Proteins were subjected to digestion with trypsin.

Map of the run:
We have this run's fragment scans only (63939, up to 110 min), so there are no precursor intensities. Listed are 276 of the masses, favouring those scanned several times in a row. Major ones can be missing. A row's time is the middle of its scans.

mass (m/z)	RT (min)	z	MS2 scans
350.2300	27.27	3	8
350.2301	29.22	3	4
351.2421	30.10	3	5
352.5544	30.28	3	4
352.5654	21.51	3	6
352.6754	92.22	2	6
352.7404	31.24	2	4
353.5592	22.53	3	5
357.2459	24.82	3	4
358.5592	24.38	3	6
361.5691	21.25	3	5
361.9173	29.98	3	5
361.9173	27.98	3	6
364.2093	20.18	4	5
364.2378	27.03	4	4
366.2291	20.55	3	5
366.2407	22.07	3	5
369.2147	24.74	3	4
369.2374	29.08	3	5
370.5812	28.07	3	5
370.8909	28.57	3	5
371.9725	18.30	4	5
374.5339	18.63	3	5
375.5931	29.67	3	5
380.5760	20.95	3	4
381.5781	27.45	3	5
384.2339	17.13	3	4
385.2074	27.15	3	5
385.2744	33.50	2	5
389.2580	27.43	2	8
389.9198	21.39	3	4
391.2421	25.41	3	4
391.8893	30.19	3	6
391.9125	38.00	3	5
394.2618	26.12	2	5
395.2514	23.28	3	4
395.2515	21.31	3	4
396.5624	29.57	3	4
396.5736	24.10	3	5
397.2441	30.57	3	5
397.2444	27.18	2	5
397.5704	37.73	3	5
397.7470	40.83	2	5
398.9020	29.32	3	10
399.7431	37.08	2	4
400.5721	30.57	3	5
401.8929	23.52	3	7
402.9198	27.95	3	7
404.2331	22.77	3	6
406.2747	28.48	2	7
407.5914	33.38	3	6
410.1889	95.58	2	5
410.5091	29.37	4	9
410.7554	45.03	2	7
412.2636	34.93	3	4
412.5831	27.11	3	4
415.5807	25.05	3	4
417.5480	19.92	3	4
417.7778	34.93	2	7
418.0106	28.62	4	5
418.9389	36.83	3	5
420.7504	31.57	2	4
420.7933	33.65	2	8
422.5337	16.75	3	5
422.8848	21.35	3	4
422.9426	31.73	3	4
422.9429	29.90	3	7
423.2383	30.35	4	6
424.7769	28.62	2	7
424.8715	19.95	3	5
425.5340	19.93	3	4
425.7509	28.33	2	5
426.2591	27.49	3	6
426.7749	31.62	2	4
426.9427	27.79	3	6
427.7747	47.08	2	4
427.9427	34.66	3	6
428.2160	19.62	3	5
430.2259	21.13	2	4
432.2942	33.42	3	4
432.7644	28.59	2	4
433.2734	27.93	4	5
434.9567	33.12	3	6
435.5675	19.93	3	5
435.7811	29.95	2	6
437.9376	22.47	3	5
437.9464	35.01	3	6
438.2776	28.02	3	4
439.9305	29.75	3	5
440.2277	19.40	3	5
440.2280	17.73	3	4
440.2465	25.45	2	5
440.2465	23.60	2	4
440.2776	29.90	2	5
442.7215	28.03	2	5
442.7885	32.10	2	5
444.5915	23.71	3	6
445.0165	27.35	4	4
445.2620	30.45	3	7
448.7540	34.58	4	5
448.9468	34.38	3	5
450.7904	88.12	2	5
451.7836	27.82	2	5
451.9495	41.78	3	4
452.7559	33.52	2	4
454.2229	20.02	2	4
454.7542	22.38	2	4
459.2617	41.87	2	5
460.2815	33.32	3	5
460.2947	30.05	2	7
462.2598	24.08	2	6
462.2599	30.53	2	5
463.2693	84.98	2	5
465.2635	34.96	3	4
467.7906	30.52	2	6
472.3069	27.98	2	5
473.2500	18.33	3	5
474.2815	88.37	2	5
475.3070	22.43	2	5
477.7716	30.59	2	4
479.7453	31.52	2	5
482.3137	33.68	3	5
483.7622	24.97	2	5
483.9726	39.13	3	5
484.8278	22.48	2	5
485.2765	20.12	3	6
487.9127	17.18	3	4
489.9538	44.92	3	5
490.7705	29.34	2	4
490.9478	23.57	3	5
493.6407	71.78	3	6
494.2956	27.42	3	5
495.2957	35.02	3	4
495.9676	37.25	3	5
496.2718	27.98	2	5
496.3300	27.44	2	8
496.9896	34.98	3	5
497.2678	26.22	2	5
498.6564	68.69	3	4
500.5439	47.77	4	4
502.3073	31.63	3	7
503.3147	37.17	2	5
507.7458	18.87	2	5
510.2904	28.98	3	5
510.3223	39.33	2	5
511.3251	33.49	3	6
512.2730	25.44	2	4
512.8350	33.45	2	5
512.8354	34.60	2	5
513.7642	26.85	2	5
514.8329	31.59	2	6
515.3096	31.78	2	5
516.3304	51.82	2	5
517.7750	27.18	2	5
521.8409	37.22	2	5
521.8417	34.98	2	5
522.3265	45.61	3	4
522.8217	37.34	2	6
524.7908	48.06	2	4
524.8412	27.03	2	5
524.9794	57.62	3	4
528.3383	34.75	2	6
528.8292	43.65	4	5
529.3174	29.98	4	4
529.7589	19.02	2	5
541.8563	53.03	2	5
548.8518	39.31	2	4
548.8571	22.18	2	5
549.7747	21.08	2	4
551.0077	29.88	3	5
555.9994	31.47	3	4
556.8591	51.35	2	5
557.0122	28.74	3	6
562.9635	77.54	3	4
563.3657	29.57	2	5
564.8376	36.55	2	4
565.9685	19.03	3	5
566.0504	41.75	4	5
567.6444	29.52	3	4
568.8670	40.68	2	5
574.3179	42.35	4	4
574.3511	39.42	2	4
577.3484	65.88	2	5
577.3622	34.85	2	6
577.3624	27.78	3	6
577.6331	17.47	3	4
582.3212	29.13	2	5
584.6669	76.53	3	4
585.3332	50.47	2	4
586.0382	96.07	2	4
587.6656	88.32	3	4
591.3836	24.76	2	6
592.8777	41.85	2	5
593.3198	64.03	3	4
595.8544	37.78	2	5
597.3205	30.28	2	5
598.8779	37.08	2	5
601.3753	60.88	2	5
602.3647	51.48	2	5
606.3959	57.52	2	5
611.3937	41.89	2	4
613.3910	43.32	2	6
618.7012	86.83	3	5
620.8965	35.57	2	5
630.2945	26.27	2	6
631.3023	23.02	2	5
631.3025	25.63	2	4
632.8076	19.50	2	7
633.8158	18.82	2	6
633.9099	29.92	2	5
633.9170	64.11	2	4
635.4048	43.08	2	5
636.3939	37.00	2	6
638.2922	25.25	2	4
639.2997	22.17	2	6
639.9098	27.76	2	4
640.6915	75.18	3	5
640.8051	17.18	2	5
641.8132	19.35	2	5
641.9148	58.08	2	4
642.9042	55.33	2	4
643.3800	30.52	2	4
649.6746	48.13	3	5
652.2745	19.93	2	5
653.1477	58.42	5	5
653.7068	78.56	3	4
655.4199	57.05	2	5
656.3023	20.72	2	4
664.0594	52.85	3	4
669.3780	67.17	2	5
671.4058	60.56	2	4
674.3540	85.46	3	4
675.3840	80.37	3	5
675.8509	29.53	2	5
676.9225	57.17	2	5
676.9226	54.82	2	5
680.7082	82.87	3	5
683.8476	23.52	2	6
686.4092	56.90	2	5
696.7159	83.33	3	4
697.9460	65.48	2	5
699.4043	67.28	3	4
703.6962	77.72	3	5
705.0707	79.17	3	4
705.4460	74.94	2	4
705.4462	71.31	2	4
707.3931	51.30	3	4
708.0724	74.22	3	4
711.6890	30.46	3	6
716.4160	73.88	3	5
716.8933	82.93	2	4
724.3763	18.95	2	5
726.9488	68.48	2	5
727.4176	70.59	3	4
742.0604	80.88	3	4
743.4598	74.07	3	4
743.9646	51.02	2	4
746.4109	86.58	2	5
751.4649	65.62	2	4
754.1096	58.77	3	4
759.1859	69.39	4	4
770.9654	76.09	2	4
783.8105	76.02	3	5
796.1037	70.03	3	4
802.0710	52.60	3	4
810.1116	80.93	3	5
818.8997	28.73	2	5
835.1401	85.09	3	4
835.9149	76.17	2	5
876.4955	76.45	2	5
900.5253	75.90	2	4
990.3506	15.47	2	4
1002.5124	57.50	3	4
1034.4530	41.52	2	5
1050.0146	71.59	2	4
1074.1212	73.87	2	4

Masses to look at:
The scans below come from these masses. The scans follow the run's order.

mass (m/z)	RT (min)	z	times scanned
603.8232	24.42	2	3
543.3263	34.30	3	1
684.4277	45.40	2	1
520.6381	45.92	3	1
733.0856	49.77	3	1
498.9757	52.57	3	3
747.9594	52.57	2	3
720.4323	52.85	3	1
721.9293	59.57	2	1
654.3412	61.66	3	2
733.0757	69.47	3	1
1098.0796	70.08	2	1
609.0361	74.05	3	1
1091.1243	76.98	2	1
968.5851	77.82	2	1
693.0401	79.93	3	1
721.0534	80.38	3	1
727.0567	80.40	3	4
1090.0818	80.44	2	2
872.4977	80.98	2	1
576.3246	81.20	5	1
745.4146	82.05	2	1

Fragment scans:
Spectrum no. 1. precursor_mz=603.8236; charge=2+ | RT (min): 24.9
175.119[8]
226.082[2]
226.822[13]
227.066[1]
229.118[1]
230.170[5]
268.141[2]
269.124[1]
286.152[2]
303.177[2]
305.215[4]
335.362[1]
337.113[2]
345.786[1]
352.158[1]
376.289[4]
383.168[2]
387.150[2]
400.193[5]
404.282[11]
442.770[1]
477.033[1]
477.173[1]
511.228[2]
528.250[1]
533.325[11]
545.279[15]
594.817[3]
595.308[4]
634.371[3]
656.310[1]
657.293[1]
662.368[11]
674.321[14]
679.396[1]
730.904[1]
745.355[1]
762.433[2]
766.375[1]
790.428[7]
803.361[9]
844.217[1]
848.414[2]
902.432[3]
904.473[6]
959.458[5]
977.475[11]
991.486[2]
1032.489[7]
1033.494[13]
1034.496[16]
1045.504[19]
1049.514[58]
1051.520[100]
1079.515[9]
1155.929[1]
Ions assigned:
175.119 y1
286.152 y2-NH3
303.177 y2
305.215 whole tag
376.289 a1
387.150 internal-EEQ
400.193 y3-NH3
404.282 b1
528.250 y4-NH3
533.325 b2
545.279 y4
594.817 precursor-H2O++
595.308 precursor-NH3++
634.371 a3
656.310 y5-H2O
657.293 y5-NH3
662.368 b3
674.321 y5
762.433 a4
790.428 b4
803.361 y6
904.473 b5
Interpretation: [+304.2071]-VEEQNQR
Probability: 0.99

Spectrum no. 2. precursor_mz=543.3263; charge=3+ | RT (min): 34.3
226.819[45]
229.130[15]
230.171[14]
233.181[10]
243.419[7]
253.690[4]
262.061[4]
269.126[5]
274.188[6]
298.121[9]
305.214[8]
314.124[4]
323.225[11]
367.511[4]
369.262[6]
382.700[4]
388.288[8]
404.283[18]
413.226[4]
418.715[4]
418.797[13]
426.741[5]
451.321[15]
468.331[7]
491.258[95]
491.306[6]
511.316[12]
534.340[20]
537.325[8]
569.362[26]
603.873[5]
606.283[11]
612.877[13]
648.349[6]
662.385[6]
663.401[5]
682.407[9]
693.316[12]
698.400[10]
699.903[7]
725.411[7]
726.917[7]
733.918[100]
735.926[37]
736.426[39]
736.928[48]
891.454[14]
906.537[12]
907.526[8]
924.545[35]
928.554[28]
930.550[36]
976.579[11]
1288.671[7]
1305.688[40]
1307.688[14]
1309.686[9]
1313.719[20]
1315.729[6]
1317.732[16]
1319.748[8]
Ions assigned:
305.214 whole tag
369.262 b1++
418.797 b2++
468.331 b3++
491.258 y4
537.325 precursor-H2O+++
569.362 b5++
603.873 b6-H2O++
606.283 y5
612.877 b6++
663.401 b7++
693.316 y6
891.454 y8
Interpretation: [+304.2071]-K[+304.2071]VVSN[+0.9840]STQR
Probability: 0.99

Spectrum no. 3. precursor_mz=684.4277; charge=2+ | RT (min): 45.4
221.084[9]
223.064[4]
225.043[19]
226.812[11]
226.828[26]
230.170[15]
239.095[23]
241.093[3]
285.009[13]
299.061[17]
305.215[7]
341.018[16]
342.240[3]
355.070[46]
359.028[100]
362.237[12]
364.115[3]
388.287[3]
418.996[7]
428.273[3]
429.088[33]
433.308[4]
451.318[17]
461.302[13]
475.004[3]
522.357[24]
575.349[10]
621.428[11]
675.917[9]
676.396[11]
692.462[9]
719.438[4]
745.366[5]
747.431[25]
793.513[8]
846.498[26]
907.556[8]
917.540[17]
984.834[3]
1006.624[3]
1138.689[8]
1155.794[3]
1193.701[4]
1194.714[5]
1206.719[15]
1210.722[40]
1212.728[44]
Ions assigned:
305.215 whole tag
362.237 b1
433.308 a2
451.318 y1
461.302 b2
522.357 y2
575.349 b3
621.428 y3
675.917 precursor-NH3++
676.396 b4
692.462 y4
719.438 a5
747.431 b5
793.513 y5
846.498 b6
907.556 y6
917.540 b7
1006.624 y7
Interpretation: [+304.2071]-GVNTAVAK[+304.2071]
Probability: 0.99

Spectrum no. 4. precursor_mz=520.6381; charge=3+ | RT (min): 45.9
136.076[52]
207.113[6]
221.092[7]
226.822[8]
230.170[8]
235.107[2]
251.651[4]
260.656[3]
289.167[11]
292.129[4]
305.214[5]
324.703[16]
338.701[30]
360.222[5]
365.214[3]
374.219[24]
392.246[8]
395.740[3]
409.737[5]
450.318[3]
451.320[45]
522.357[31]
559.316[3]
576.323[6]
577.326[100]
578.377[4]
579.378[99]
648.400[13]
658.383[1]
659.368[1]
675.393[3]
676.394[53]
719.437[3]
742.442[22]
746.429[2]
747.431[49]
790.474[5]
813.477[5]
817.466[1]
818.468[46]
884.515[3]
Ions assigned:
136.076 Y immonium
207.113 internal-AY-CO
221.092 internal-YG
235.107 internal-AY
292.129 internal-AYG
305.214 whole tag
392.246 b1
451.320 y1
522.357 y2
559.316 b3-H2O
576.323 y9-NH3++
577.326 b3
579.378 y3
648.400 a4
658.383 b4-H2O
659.368 b4-NH3
676.394 b4
719.437 a5
742.442 y4
747.431 b5
790.474 a6
813.477 y5
818.468 b6
884.515 y6
Interpretation: [+304.2071]-SQGVAAYGAK[+304.2071]
Probability: 0.99

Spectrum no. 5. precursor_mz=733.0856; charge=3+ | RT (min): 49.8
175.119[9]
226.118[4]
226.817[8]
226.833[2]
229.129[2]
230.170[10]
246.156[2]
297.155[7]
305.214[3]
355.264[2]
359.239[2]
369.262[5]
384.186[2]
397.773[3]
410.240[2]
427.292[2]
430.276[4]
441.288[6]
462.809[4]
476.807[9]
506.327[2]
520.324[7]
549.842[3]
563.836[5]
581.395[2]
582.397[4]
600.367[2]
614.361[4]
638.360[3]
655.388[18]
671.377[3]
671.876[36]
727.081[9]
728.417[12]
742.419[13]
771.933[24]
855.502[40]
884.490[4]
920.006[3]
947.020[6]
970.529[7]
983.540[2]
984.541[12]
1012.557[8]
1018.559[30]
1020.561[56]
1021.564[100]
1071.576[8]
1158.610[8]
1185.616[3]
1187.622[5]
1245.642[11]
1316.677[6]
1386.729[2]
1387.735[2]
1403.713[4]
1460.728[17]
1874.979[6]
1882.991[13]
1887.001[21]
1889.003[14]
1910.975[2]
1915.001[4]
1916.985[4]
Ions assigned:
175.119 y1
226.118 internal-PQ
229.129 y2-NH3
246.156 y2
297.155 internal-PQA
305.214 whole tag
359.239 y3
369.262 b1++
384.186 internal-SPQA
397.773 b2++
410.240 internal-PQAI
430.276 y4
441.288 b3++
476.807 b4++
520.324 b5++
563.836 b6++
614.361 b7++
638.360 y6-NH3
655.388 y6
671.876 b8++
727.081 precursor-H2O+++
728.417 b9++
742.419 y7
771.933 b10++
855.502 y8
884.490 b12++
920.006 b13++
970.529 y9
1071.576 y10
1158.610 y11
1245.642 y12
1316.677 y13
1403.713 y14
1460.728 y15
Interpretation: [+304.2071]-K[+304.2071]GSASSTDLSPQAIAR
Probability: 0.99

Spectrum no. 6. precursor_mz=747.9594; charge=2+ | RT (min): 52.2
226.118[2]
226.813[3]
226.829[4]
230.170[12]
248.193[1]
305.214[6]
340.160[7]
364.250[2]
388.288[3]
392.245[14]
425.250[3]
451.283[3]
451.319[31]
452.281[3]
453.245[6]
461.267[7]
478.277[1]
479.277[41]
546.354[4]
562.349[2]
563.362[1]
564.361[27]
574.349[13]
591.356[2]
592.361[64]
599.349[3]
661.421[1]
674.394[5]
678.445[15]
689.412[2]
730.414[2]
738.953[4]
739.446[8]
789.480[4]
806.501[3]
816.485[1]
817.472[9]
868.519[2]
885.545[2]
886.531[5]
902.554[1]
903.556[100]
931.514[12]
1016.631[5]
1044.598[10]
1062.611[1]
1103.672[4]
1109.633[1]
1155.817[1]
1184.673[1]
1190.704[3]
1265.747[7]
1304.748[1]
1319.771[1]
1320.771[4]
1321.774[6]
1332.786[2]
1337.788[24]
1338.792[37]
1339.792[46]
Ions assigned:
226.118 internal-PQ
305.214 whole tag
340.160 internal-PQN
364.250 a1
392.245 b1
451.283 a2
451.319 y1
452.281 y5++
453.245 internal-IPQN
461.267 b2-H2O
479.277 b2
564.361 a3
574.349 b3-H2O
592.361 b3
661.421 y3-NH3
678.445 y3
689.412 b4
738.953 precursor-H2O++
739.446 precursor-NH3++
789.480 y4-NH3
806.501 y4
817.472 b5
886.531 y5-NH3
903.556 y5
931.514 b6
1016.631 y6
1044.598 b7
1103.672 y7
Interpretation: [+304.2071]-SSIPQNIK[+304.2071]
Probability: 0.99

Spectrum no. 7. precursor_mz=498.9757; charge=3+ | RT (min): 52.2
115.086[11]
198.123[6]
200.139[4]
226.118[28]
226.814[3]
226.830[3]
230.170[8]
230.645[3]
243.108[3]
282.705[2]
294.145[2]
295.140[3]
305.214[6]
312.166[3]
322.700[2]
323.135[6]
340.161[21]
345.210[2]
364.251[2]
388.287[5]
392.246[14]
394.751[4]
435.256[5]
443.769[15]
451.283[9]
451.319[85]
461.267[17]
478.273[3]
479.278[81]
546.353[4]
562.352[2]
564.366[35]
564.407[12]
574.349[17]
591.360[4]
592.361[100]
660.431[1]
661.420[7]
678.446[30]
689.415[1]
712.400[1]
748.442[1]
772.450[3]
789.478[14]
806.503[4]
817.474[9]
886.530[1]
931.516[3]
Same neutral mass as scan 6, at another charge and at about the same time. The peaks in common include that scan's b2, b3, b4, b5, b6, y1, y3 and y4.
Ions assigned:
198.123 internal-PQ-CO
226.118 internal-PQ
243.108 internal-QN
282.705 y2++
305.214 whole tag
340.161 internal-PQN
364.251 a1
392.246 b1
443.769 y5-NH3++
451.283 a2
451.319 y1
461.267 b2-H2O
479.278 b2
564.366 a3
564.407 y2
574.349 b3-H2O
592.361 b3
660.431 y3-H2O
661.420 y3-NH3
678.446 y3
689.415 b4
789.478 y4-NH3
806.503 y4
817.474 b5
886.530 y5-NH3
931.516 b6
Interpretation: [+304.2071]-SSIPQNIK[+304.2071]
Probability: 0.99

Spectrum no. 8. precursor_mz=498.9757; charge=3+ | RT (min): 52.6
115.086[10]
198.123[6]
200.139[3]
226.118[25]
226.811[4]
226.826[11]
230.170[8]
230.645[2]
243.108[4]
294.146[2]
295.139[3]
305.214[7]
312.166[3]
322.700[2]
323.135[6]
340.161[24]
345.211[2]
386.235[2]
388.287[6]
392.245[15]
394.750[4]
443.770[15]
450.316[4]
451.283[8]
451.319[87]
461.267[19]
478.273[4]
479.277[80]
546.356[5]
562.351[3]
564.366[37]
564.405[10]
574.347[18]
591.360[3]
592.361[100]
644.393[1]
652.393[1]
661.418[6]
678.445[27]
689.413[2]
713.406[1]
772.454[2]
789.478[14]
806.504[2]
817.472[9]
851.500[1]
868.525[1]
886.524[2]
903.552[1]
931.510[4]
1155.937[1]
The same precursor as scan 7 and at about the same time. Shared peaks include that scan's b3, b4, b5, b6, y1, y2, y3 and y4.
Ions assigned:
198.123 internal-PQ-CO
226.118 internal-PQ
243.108 internal-QN
305.214 whole tag
340.161 internal-PQN
392.245 b1
443.770 y5-NH3++
451.283 a2
451.319 y1
461.267 b2-H2O
479.277 b2
564.366 a3
564.405 y2
574.347 b3-H2O
592.361 b3
661.418 y3-NH3
678.445 y3
689.413 b4
789.478 y4-NH3
806.504 y4
817.472 b5
886.524 y5-NH3
903.552 y5
931.510 b6
Interpretation: [+304.2071]-SSIPQNIK[+304.2071]
Probability: 0.99

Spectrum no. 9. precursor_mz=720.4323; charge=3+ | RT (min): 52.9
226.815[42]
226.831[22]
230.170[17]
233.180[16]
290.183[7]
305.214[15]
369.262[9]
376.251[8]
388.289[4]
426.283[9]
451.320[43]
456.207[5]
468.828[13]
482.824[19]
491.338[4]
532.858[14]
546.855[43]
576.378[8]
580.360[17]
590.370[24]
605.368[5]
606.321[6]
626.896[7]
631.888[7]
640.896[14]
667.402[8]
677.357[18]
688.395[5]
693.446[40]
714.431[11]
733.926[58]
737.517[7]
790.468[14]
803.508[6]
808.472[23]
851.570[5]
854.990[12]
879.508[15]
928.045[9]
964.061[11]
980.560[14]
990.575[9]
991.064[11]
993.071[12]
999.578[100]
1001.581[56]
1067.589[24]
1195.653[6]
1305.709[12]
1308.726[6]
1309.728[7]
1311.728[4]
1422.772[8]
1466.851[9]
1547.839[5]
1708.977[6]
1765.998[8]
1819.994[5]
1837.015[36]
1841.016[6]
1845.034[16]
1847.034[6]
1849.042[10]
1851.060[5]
Ions assigned:
305.214 whole tag
369.262 b1++
426.283 b2++
451.320 y1
482.824 b3++
546.855 b4++
580.360 y2
590.370 b5++
631.888 b6-H2O++
640.896 b6++
667.402 b7-H2O++
693.446 y3
714.431 precursor-H2O+++
733.926 b8++
737.517 b1
790.468 b9++
808.472 y4
854.990 b10++
879.508 y5
980.560 y6
1067.589 y7
1195.653 y8
1308.726 y9
1309.728 y9 isotope
1422.772 y10
1466.851 b8
1708.977 b10
Interpretation: [+304.2071]-K[+304.2071]NLQSTADLEK[+304.2071]
Probability: 0.99

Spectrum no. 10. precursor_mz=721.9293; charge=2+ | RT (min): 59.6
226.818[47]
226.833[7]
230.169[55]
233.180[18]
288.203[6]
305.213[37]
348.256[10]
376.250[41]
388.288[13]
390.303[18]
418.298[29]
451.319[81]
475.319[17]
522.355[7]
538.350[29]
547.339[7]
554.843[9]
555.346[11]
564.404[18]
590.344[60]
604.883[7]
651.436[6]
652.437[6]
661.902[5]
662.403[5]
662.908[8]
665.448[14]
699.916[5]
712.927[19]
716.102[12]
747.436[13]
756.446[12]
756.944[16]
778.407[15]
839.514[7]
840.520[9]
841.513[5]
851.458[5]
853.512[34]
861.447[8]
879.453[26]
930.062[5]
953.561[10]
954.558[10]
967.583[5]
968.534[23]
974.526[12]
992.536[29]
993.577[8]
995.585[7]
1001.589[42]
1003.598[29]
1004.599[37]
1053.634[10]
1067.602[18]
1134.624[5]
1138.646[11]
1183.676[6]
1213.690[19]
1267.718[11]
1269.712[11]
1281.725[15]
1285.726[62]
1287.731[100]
Ions assigned:
305.213 whole tag
348.256 a1
376.250 b1
451.319 y1
475.319 b2
564.404 y2
590.344 b3
665.448 y3
712.927 precursor-H2O++
778.407 b5
851.458 a6
853.512 y5
861.447 b6-H2O
879.453 b6
968.534 y6
974.526 b7-H2O
992.536 b7
1067.602 y7
Interpretation: [+304.2071]-AVDMGTIK[+304.2071]
Probability: 0.99

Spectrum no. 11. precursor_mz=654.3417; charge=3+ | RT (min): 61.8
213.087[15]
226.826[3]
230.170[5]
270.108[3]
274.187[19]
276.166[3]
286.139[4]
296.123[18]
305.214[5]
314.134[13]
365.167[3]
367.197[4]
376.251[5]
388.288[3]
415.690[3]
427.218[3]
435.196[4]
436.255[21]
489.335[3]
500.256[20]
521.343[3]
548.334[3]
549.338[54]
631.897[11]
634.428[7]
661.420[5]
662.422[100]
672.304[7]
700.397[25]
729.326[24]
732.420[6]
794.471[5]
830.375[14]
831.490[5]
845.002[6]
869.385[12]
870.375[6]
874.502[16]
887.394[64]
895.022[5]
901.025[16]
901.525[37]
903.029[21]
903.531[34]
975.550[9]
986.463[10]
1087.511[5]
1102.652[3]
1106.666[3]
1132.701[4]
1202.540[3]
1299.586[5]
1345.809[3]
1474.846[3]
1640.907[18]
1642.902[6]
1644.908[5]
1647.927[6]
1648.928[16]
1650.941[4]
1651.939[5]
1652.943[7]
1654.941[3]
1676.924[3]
Ions assigned:
213.087 internal-PD
276.166 y2
296.123 internal-PDT-H2O
305.214 whole tag
314.134 internal-PDT
365.167 y7++
415.690 y8++
427.218 internal-LPDT
435.196 y9-H2O++
436.255 b1
500.256 y4
521.343 a2
549.338 b2
634.428 a3
662.422 b3
672.304 y6
729.326 y7
830.375 y8
869.385 y9-H2O
870.375 y9-NH3
874.502 b5
887.394 y9
975.550 b6
986.463 y10
1087.511 y11
1202.540 y12
1299.586 y13
Interpretation: [+304.2071]-MLLPDTVGTGGDSHTR
Probability: 0.99
Likely also present: [+304.2071]-ALENVK[+304.2071]PSIEVR (3+, m/z 655.07): y2 274.187, b2 489.335, y6 700.397, b4 732.420, b5 831.490, y7 1132.701, y9 1345.809, y10 1474.846

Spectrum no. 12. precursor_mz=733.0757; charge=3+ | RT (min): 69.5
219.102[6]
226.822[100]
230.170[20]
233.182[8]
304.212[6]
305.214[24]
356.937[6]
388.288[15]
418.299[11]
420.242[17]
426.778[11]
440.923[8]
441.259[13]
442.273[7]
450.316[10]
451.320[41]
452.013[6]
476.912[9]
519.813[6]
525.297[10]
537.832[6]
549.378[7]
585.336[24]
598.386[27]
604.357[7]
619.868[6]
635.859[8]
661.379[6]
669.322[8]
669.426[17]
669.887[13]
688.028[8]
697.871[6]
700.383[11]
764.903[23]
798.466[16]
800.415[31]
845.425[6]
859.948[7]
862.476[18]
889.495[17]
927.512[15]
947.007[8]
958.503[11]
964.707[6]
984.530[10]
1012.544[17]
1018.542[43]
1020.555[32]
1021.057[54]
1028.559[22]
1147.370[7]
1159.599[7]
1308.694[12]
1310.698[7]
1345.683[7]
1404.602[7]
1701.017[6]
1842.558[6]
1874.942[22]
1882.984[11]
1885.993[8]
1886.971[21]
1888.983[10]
Ions assigned:
305.214 whole tag
420.242 b1
426.778 b2++
451.320 y1
519.813 b3++
585.336 b4++
598.386 y2
635.859 b5++
669.426 y3
700.383 b6++
764.903 b7++
798.466 y4
800.415 b8++
889.495 y9++
927.512 y5
1028.559 y6
1159.599 y7
1345.683 y8
Interpretation: [+304.2071]-DK[+304.2071]WMTEEAFK[+304.2071]
Probability: 0.99

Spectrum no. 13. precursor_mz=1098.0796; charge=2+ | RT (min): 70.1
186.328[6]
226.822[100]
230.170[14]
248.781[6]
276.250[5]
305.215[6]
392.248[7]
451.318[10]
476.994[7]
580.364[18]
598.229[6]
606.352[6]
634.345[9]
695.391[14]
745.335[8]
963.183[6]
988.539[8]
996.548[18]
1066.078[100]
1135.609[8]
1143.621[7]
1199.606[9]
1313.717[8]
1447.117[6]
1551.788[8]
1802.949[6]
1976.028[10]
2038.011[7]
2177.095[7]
Ions assigned:
305.215 whole tag
392.248 b1
451.318 y1
580.364 y2
606.352 a3
634.345 b3
695.391 y3
988.539 b7-CH4SO
996.548 y6
1066.078 precursor-CH4SO++
1135.609 b8-CH4SO
1143.621 y7
1199.606 b8
1313.717 y9
1551.788 b12-CH4SO
Interpretation: [+304.2071]-SNQM[+15.9949]TGLFSTIDEK[+304.2071]
Probability: 0.99

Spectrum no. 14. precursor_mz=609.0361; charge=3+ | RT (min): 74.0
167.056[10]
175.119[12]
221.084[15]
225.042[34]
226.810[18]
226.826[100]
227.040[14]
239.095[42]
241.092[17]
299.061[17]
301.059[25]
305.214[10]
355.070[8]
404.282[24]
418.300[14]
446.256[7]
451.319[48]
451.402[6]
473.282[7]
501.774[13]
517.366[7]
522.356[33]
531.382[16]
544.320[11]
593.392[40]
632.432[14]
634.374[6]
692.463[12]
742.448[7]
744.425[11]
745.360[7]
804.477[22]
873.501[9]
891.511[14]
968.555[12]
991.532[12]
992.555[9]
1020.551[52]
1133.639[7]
Ions assigned:
305.214 whole tag
418.300 b1
451.319 y1
522.356 y2
531.382 b2
593.392 y3
632.432 b3
692.463 y4
804.477 b5
873.501 b6-H2O
891.511 b6
992.555 a7
1020.551 b7
1133.639 b8
Interpretation: [+304.2071]-ILTGDSELVAAK[+304.2071]
Probability: 0.99

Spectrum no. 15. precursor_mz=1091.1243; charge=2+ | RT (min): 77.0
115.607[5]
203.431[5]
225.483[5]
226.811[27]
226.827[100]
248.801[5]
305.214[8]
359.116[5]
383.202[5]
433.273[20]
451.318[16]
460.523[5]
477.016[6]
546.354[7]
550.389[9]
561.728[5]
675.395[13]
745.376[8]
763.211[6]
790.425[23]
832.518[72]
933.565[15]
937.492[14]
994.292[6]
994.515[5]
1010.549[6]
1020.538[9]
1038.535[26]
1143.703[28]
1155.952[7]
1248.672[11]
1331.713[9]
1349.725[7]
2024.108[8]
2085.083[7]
Ions assigned:
305.214 whole tag
433.273 b1
451.318 y1
546.354 b2
550.389 y2
675.395 b3
790.425 b4
832.518 y5
933.565 y6
937.492 b5
1010.549 a6
1020.538 b6-H2O
1038.535 b6
1143.703 y8
1248.672 b8
1331.713 b9-H2O
1349.725 b9
Interpretation: [+304.2071]-QLEDFTPLTPGQVK[+304.2071]
Probability: 0.99

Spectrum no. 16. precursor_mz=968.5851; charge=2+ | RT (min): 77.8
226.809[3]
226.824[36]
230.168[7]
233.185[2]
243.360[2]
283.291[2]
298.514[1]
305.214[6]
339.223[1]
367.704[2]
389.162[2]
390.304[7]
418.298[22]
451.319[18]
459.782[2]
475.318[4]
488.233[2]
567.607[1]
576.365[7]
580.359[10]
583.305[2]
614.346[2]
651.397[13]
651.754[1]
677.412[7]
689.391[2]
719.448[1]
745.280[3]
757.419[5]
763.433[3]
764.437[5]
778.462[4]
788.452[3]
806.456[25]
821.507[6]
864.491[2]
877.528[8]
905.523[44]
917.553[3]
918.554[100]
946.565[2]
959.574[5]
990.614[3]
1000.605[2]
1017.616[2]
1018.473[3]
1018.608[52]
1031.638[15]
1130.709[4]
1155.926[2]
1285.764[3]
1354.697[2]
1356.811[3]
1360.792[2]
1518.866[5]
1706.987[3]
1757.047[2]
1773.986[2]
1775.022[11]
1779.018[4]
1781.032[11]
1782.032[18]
Ions assigned:
305.214 whole tag
389.162 internal-GTTE
390.304 a1
418.298 b1
451.319 y1
459.782 y6++
475.318 b2
576.365 b3
580.359 y2
651.397 y3
677.412 b4
778.462 a5
788.452 b5-H2O
806.456 b5
821.507 y5
877.528 a6
905.523 b6
918.554 y6
959.574 precursor-H2O++
990.614 a7
1000.605 b7-H2O
1018.608 b7
1031.638 y7
1130.709 y8
1285.764 b10
1356.811 b11
1360.792 y10
1518.866 y12
Interpretation: [+304.2071]-IGTTEVIPGLAEK[+304.2071]
Probability: 0.99

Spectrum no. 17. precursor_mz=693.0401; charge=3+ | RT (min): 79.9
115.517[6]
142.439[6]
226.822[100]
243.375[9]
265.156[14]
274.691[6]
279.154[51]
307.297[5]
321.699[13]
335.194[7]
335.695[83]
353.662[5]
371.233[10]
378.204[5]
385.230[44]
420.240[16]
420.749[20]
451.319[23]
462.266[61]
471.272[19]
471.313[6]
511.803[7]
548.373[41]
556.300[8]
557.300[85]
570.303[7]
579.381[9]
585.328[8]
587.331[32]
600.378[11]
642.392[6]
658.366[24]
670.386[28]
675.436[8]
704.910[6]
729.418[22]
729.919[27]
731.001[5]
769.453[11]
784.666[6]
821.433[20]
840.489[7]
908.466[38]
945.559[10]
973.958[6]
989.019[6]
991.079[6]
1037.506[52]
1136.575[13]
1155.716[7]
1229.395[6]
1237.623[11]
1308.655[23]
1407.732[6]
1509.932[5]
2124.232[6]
Ions assigned:
279.154 b2++
335.695 b3++
385.230 b4++
420.240 b1
420.749 b5++
462.266 b6-H2O++
471.272 b6++
511.803 b7-H2O++
557.300 b2
570.303 y5-NH3
585.328 b8++
587.331 y5
642.392 a3
658.366 y6
670.386 b3
769.453 b4
821.433 y7
840.489 b5
908.466 y8
1037.506 y9
1136.575 y10
1237.623 y11
1308.655 y12
1407.732 y13
Interpretation: [+304.2071]-DHLVATVESYAPLMAR
Probability: 0.99

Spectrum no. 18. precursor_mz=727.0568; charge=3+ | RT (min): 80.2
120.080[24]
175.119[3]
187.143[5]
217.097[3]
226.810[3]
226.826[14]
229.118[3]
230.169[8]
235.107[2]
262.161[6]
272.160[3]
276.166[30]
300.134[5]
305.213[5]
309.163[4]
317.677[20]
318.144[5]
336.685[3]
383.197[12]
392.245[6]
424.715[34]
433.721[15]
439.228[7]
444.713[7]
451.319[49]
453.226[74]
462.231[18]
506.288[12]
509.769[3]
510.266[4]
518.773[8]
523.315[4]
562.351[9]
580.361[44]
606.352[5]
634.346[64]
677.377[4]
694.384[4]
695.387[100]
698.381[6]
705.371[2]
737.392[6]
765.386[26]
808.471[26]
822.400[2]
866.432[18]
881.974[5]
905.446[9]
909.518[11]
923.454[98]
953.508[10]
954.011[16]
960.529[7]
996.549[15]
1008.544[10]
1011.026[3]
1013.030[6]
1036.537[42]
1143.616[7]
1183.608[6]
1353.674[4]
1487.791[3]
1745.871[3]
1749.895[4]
Compared with scan 13, the neutral mass is about 16.00 Da lighter. Recurring here: that scan's b1, b3, y1, y2, y3, y6 and y7. Shifted by that mass: that scan's b8 to 1183.608.
Ions assigned:
120.080 F immonium
217.097 internal-FS-H2O
229.118 internal-ID
235.107 internal-FS
272.160 internal-TGL
305.213 whole tag
392.245 b1
451.319 y1
506.288 b2
562.351 y2-H2O
580.361 y2
606.352 a3
634.346 b3
677.377 y3-H2O
695.387 y3
737.392 a4
765.386 b4
808.471 y4
866.432 b5
905.446 b6-H2O
909.518 y5
923.454 b6
996.549 y6
1008.544 a7
1036.537 b7
1143.616 y7
1183.608 b8
1353.674 b10-H2O
Interpretation: [+304.2071]-SNQMTGLFSTIDEK[+304.2071]
Probability: 0.99

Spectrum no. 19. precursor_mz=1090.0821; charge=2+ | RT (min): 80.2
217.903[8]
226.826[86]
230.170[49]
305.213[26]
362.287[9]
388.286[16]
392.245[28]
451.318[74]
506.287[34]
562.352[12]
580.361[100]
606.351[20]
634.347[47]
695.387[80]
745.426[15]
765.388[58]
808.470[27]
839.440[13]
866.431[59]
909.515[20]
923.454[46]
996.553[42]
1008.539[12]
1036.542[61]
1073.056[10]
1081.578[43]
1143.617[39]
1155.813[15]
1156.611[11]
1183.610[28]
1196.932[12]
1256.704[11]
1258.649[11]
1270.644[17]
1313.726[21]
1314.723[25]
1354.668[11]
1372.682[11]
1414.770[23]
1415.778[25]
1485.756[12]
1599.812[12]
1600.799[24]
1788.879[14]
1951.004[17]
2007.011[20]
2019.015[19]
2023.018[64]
Same neutral mass as scan 18, in a different charge state and at about the same time. Shared peaks include scan 18's b8, y1, y2, y3, y4, y5, y6 and y7.
Ions assigned:
305.213 whole tag
392.245 b1
451.318 y1
506.287 b2
562.352 y2-H2O
580.361 y2
606.351 a3
634.347 b3
695.387 y3
765.388 b4
808.470 y4
866.431 b5
909.515 y5
923.454 b6
996.553 y6
1008.539 a7
1036.542 b7
1143.617 y7
1183.610 b8
1256.704 y8
1270.644 b9
1313.726 y9
1314.723 y9 isotope
1354.668 b10-NH3
1414.770 y10
1415.778 y10 isotope
1599.812 b12
Interpretation: [+304.2071]-SNQMTGLFSTIDEK[+304.2071]
Probability: 0.99

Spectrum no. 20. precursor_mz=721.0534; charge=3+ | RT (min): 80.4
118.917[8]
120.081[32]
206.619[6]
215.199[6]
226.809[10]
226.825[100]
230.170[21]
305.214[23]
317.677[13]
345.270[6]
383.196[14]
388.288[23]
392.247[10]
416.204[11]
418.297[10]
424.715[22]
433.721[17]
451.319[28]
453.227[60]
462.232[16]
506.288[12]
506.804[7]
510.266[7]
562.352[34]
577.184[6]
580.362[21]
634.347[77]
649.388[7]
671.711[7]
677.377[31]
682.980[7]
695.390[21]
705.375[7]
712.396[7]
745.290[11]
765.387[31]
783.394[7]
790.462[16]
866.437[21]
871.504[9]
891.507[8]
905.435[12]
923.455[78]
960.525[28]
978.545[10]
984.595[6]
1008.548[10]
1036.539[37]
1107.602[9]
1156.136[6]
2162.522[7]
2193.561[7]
Ions assigned: -
Interpretation: unknown

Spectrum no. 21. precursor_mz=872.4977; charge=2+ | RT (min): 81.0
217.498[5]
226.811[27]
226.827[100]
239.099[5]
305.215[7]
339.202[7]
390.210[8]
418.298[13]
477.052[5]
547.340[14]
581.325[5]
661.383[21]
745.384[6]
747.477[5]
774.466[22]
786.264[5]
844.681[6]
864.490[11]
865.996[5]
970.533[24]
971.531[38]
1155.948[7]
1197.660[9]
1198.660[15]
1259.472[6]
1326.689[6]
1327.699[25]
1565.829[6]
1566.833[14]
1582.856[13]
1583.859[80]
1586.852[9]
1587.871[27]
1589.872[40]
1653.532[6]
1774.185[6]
Ions assigned:
305.215 whole tag
390.210 y3
418.298 b1
547.340 b2
661.383 b3
774.466 b4
970.533 y8
1197.660 y10
1326.689 y11
Interpretation: [+304.2071]-IENIPQILEQSR
Probability: 0.90

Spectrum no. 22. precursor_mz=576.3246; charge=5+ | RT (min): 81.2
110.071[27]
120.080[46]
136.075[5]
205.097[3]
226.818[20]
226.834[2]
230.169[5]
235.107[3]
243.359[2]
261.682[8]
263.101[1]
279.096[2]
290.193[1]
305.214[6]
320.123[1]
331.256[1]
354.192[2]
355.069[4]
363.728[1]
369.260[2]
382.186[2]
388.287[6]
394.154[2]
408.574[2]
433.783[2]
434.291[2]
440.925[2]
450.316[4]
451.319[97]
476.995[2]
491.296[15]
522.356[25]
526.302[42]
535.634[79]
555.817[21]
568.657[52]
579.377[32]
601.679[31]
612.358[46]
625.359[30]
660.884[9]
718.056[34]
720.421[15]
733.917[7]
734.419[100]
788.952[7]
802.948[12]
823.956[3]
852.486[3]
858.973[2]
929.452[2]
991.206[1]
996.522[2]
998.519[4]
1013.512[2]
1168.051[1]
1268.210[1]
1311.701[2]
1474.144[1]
Ions assigned:
110.071 H immonium
120.080 F immonium
136.075 Y immonium
205.097 internal-FG
235.107 internal-AY
261.682 y2++
263.101 internal-DF
279.096 internal-YD
290.193 y3++
305.214 whole tag
320.123 internal-DFG
363.728 y4++
369.260 b1++
382.186 internal-PFH
433.783 b2++
434.291 y1-NH3
451.319 y1
491.296 b3++
522.356 y2
535.634 b8+++
555.817 b4++
568.657 b9+++
579.377 y3
601.679 b10+++
612.358 b5++
625.359 b11+++
660.884 b6++
718.056 b13+++
734.419 b7++
802.948 b8++
852.486 b9++
Interpretation: [+304.2071]-K[+304.2071]EDELPFHVVAYDFGAK[+304.2071]
Probability: 0.99

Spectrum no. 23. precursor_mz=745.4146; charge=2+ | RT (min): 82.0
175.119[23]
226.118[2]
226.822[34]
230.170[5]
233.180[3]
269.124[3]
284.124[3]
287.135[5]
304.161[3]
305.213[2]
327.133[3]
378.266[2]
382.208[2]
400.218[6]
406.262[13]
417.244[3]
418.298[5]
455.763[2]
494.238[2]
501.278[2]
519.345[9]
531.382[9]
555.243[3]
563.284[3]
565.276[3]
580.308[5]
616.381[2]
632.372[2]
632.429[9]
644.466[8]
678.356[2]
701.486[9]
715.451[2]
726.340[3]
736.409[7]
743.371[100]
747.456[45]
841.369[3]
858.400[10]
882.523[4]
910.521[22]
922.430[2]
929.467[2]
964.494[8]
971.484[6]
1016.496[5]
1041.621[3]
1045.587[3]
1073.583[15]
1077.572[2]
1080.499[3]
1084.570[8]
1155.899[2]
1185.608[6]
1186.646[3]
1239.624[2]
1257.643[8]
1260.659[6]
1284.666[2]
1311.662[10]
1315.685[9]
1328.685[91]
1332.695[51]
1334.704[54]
Ions assigned:
175.119 y1
287.135 y2-NH3
304.161 y2
305.213 whole tag
327.133 internal-YY
378.266 a1
400.218 y3-NH3
406.262 b1
417.244 y3
519.345 b2
555.243 internal-IDYY
563.284 y4-NH3
580.308 y4
632.429 b3
726.340 y5-NH3
736.409 precursor-H2O++
743.371 y5
747.456 b4
841.369 y6-NH3
858.400 y6
882.523 a5
910.521 b5
971.484 y7
1045.587 a6
1073.583 b6
1084.570 y8
Interpretation: [+304.2071]-TLIDYYLER
Probability: 0.99
Likely also present: [+304.2071]-LLIGPEGGLSADEIAM[+15.9949]TAR (3+, m/z 745.41): y4 494.238, b2 531.382, y5 565.276, b3 644.466, y6 678.356, b4 701.486, y8 922.430, b8 1041.621, y10 1080.499

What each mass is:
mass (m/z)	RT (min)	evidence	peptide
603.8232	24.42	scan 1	[+304.2071]-VEEQNQR
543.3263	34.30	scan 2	[+304.2071]-K[+304.2071]VVSN[+0.9840]STQR
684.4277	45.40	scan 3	[+304.2071]-GVNTAVAK[+304.2071]
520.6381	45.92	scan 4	[+304.2071]-SQGVAAYGAK[+304.2071]
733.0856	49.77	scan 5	[+304.2071]-K[+304.2071]GSASSTDLSPQAIAR
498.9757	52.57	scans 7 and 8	[+304.2071]-SSIPQNIK[+304.2071]
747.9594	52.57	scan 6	[+304.2071]-SSIPQNIK[+304.2071]
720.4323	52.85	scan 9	[+304.2071]-K[+304.2071]NLQSTADLEK[+304.2071]
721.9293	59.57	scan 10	[+304.2071]-AVDMGTIK[+304.2071]
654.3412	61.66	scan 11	[+304.2071]-MLLPDTVGTGGDSHTR
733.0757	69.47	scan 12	[+304.2071]-DK[+304.2071]WMTEEAFK[+304.2071]
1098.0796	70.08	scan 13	[+304.2071]-SNQM[+15.9949]TGLFSTIDEK[+304.2071]
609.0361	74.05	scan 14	[+304.2071]-ILTGDSELVAAK[+304.2071]
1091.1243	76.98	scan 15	[+304.2071]-QLEDFTPLTPGQVK[+304.2071]
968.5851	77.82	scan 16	[+304.2071]-IGTTEVIPGLAEK[+304.2071]
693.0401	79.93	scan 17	[+304.2071]-DHLVATVESYAPLMAR
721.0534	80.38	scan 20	unknown
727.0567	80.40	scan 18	[+304.2071]-SNQMTGLFSTIDEK[+304.2071]
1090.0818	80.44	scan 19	[+304.2071]-SNQMTGLFSTIDEK[+304.2071]
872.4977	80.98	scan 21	[+304.2071]-IENIPQILEQSR
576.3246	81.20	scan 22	[+304.2071]-K[+304.2071]EDELPFHVVAYDFGAK[+304.2071]
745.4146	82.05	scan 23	[+304.2071]-TLIDYYLER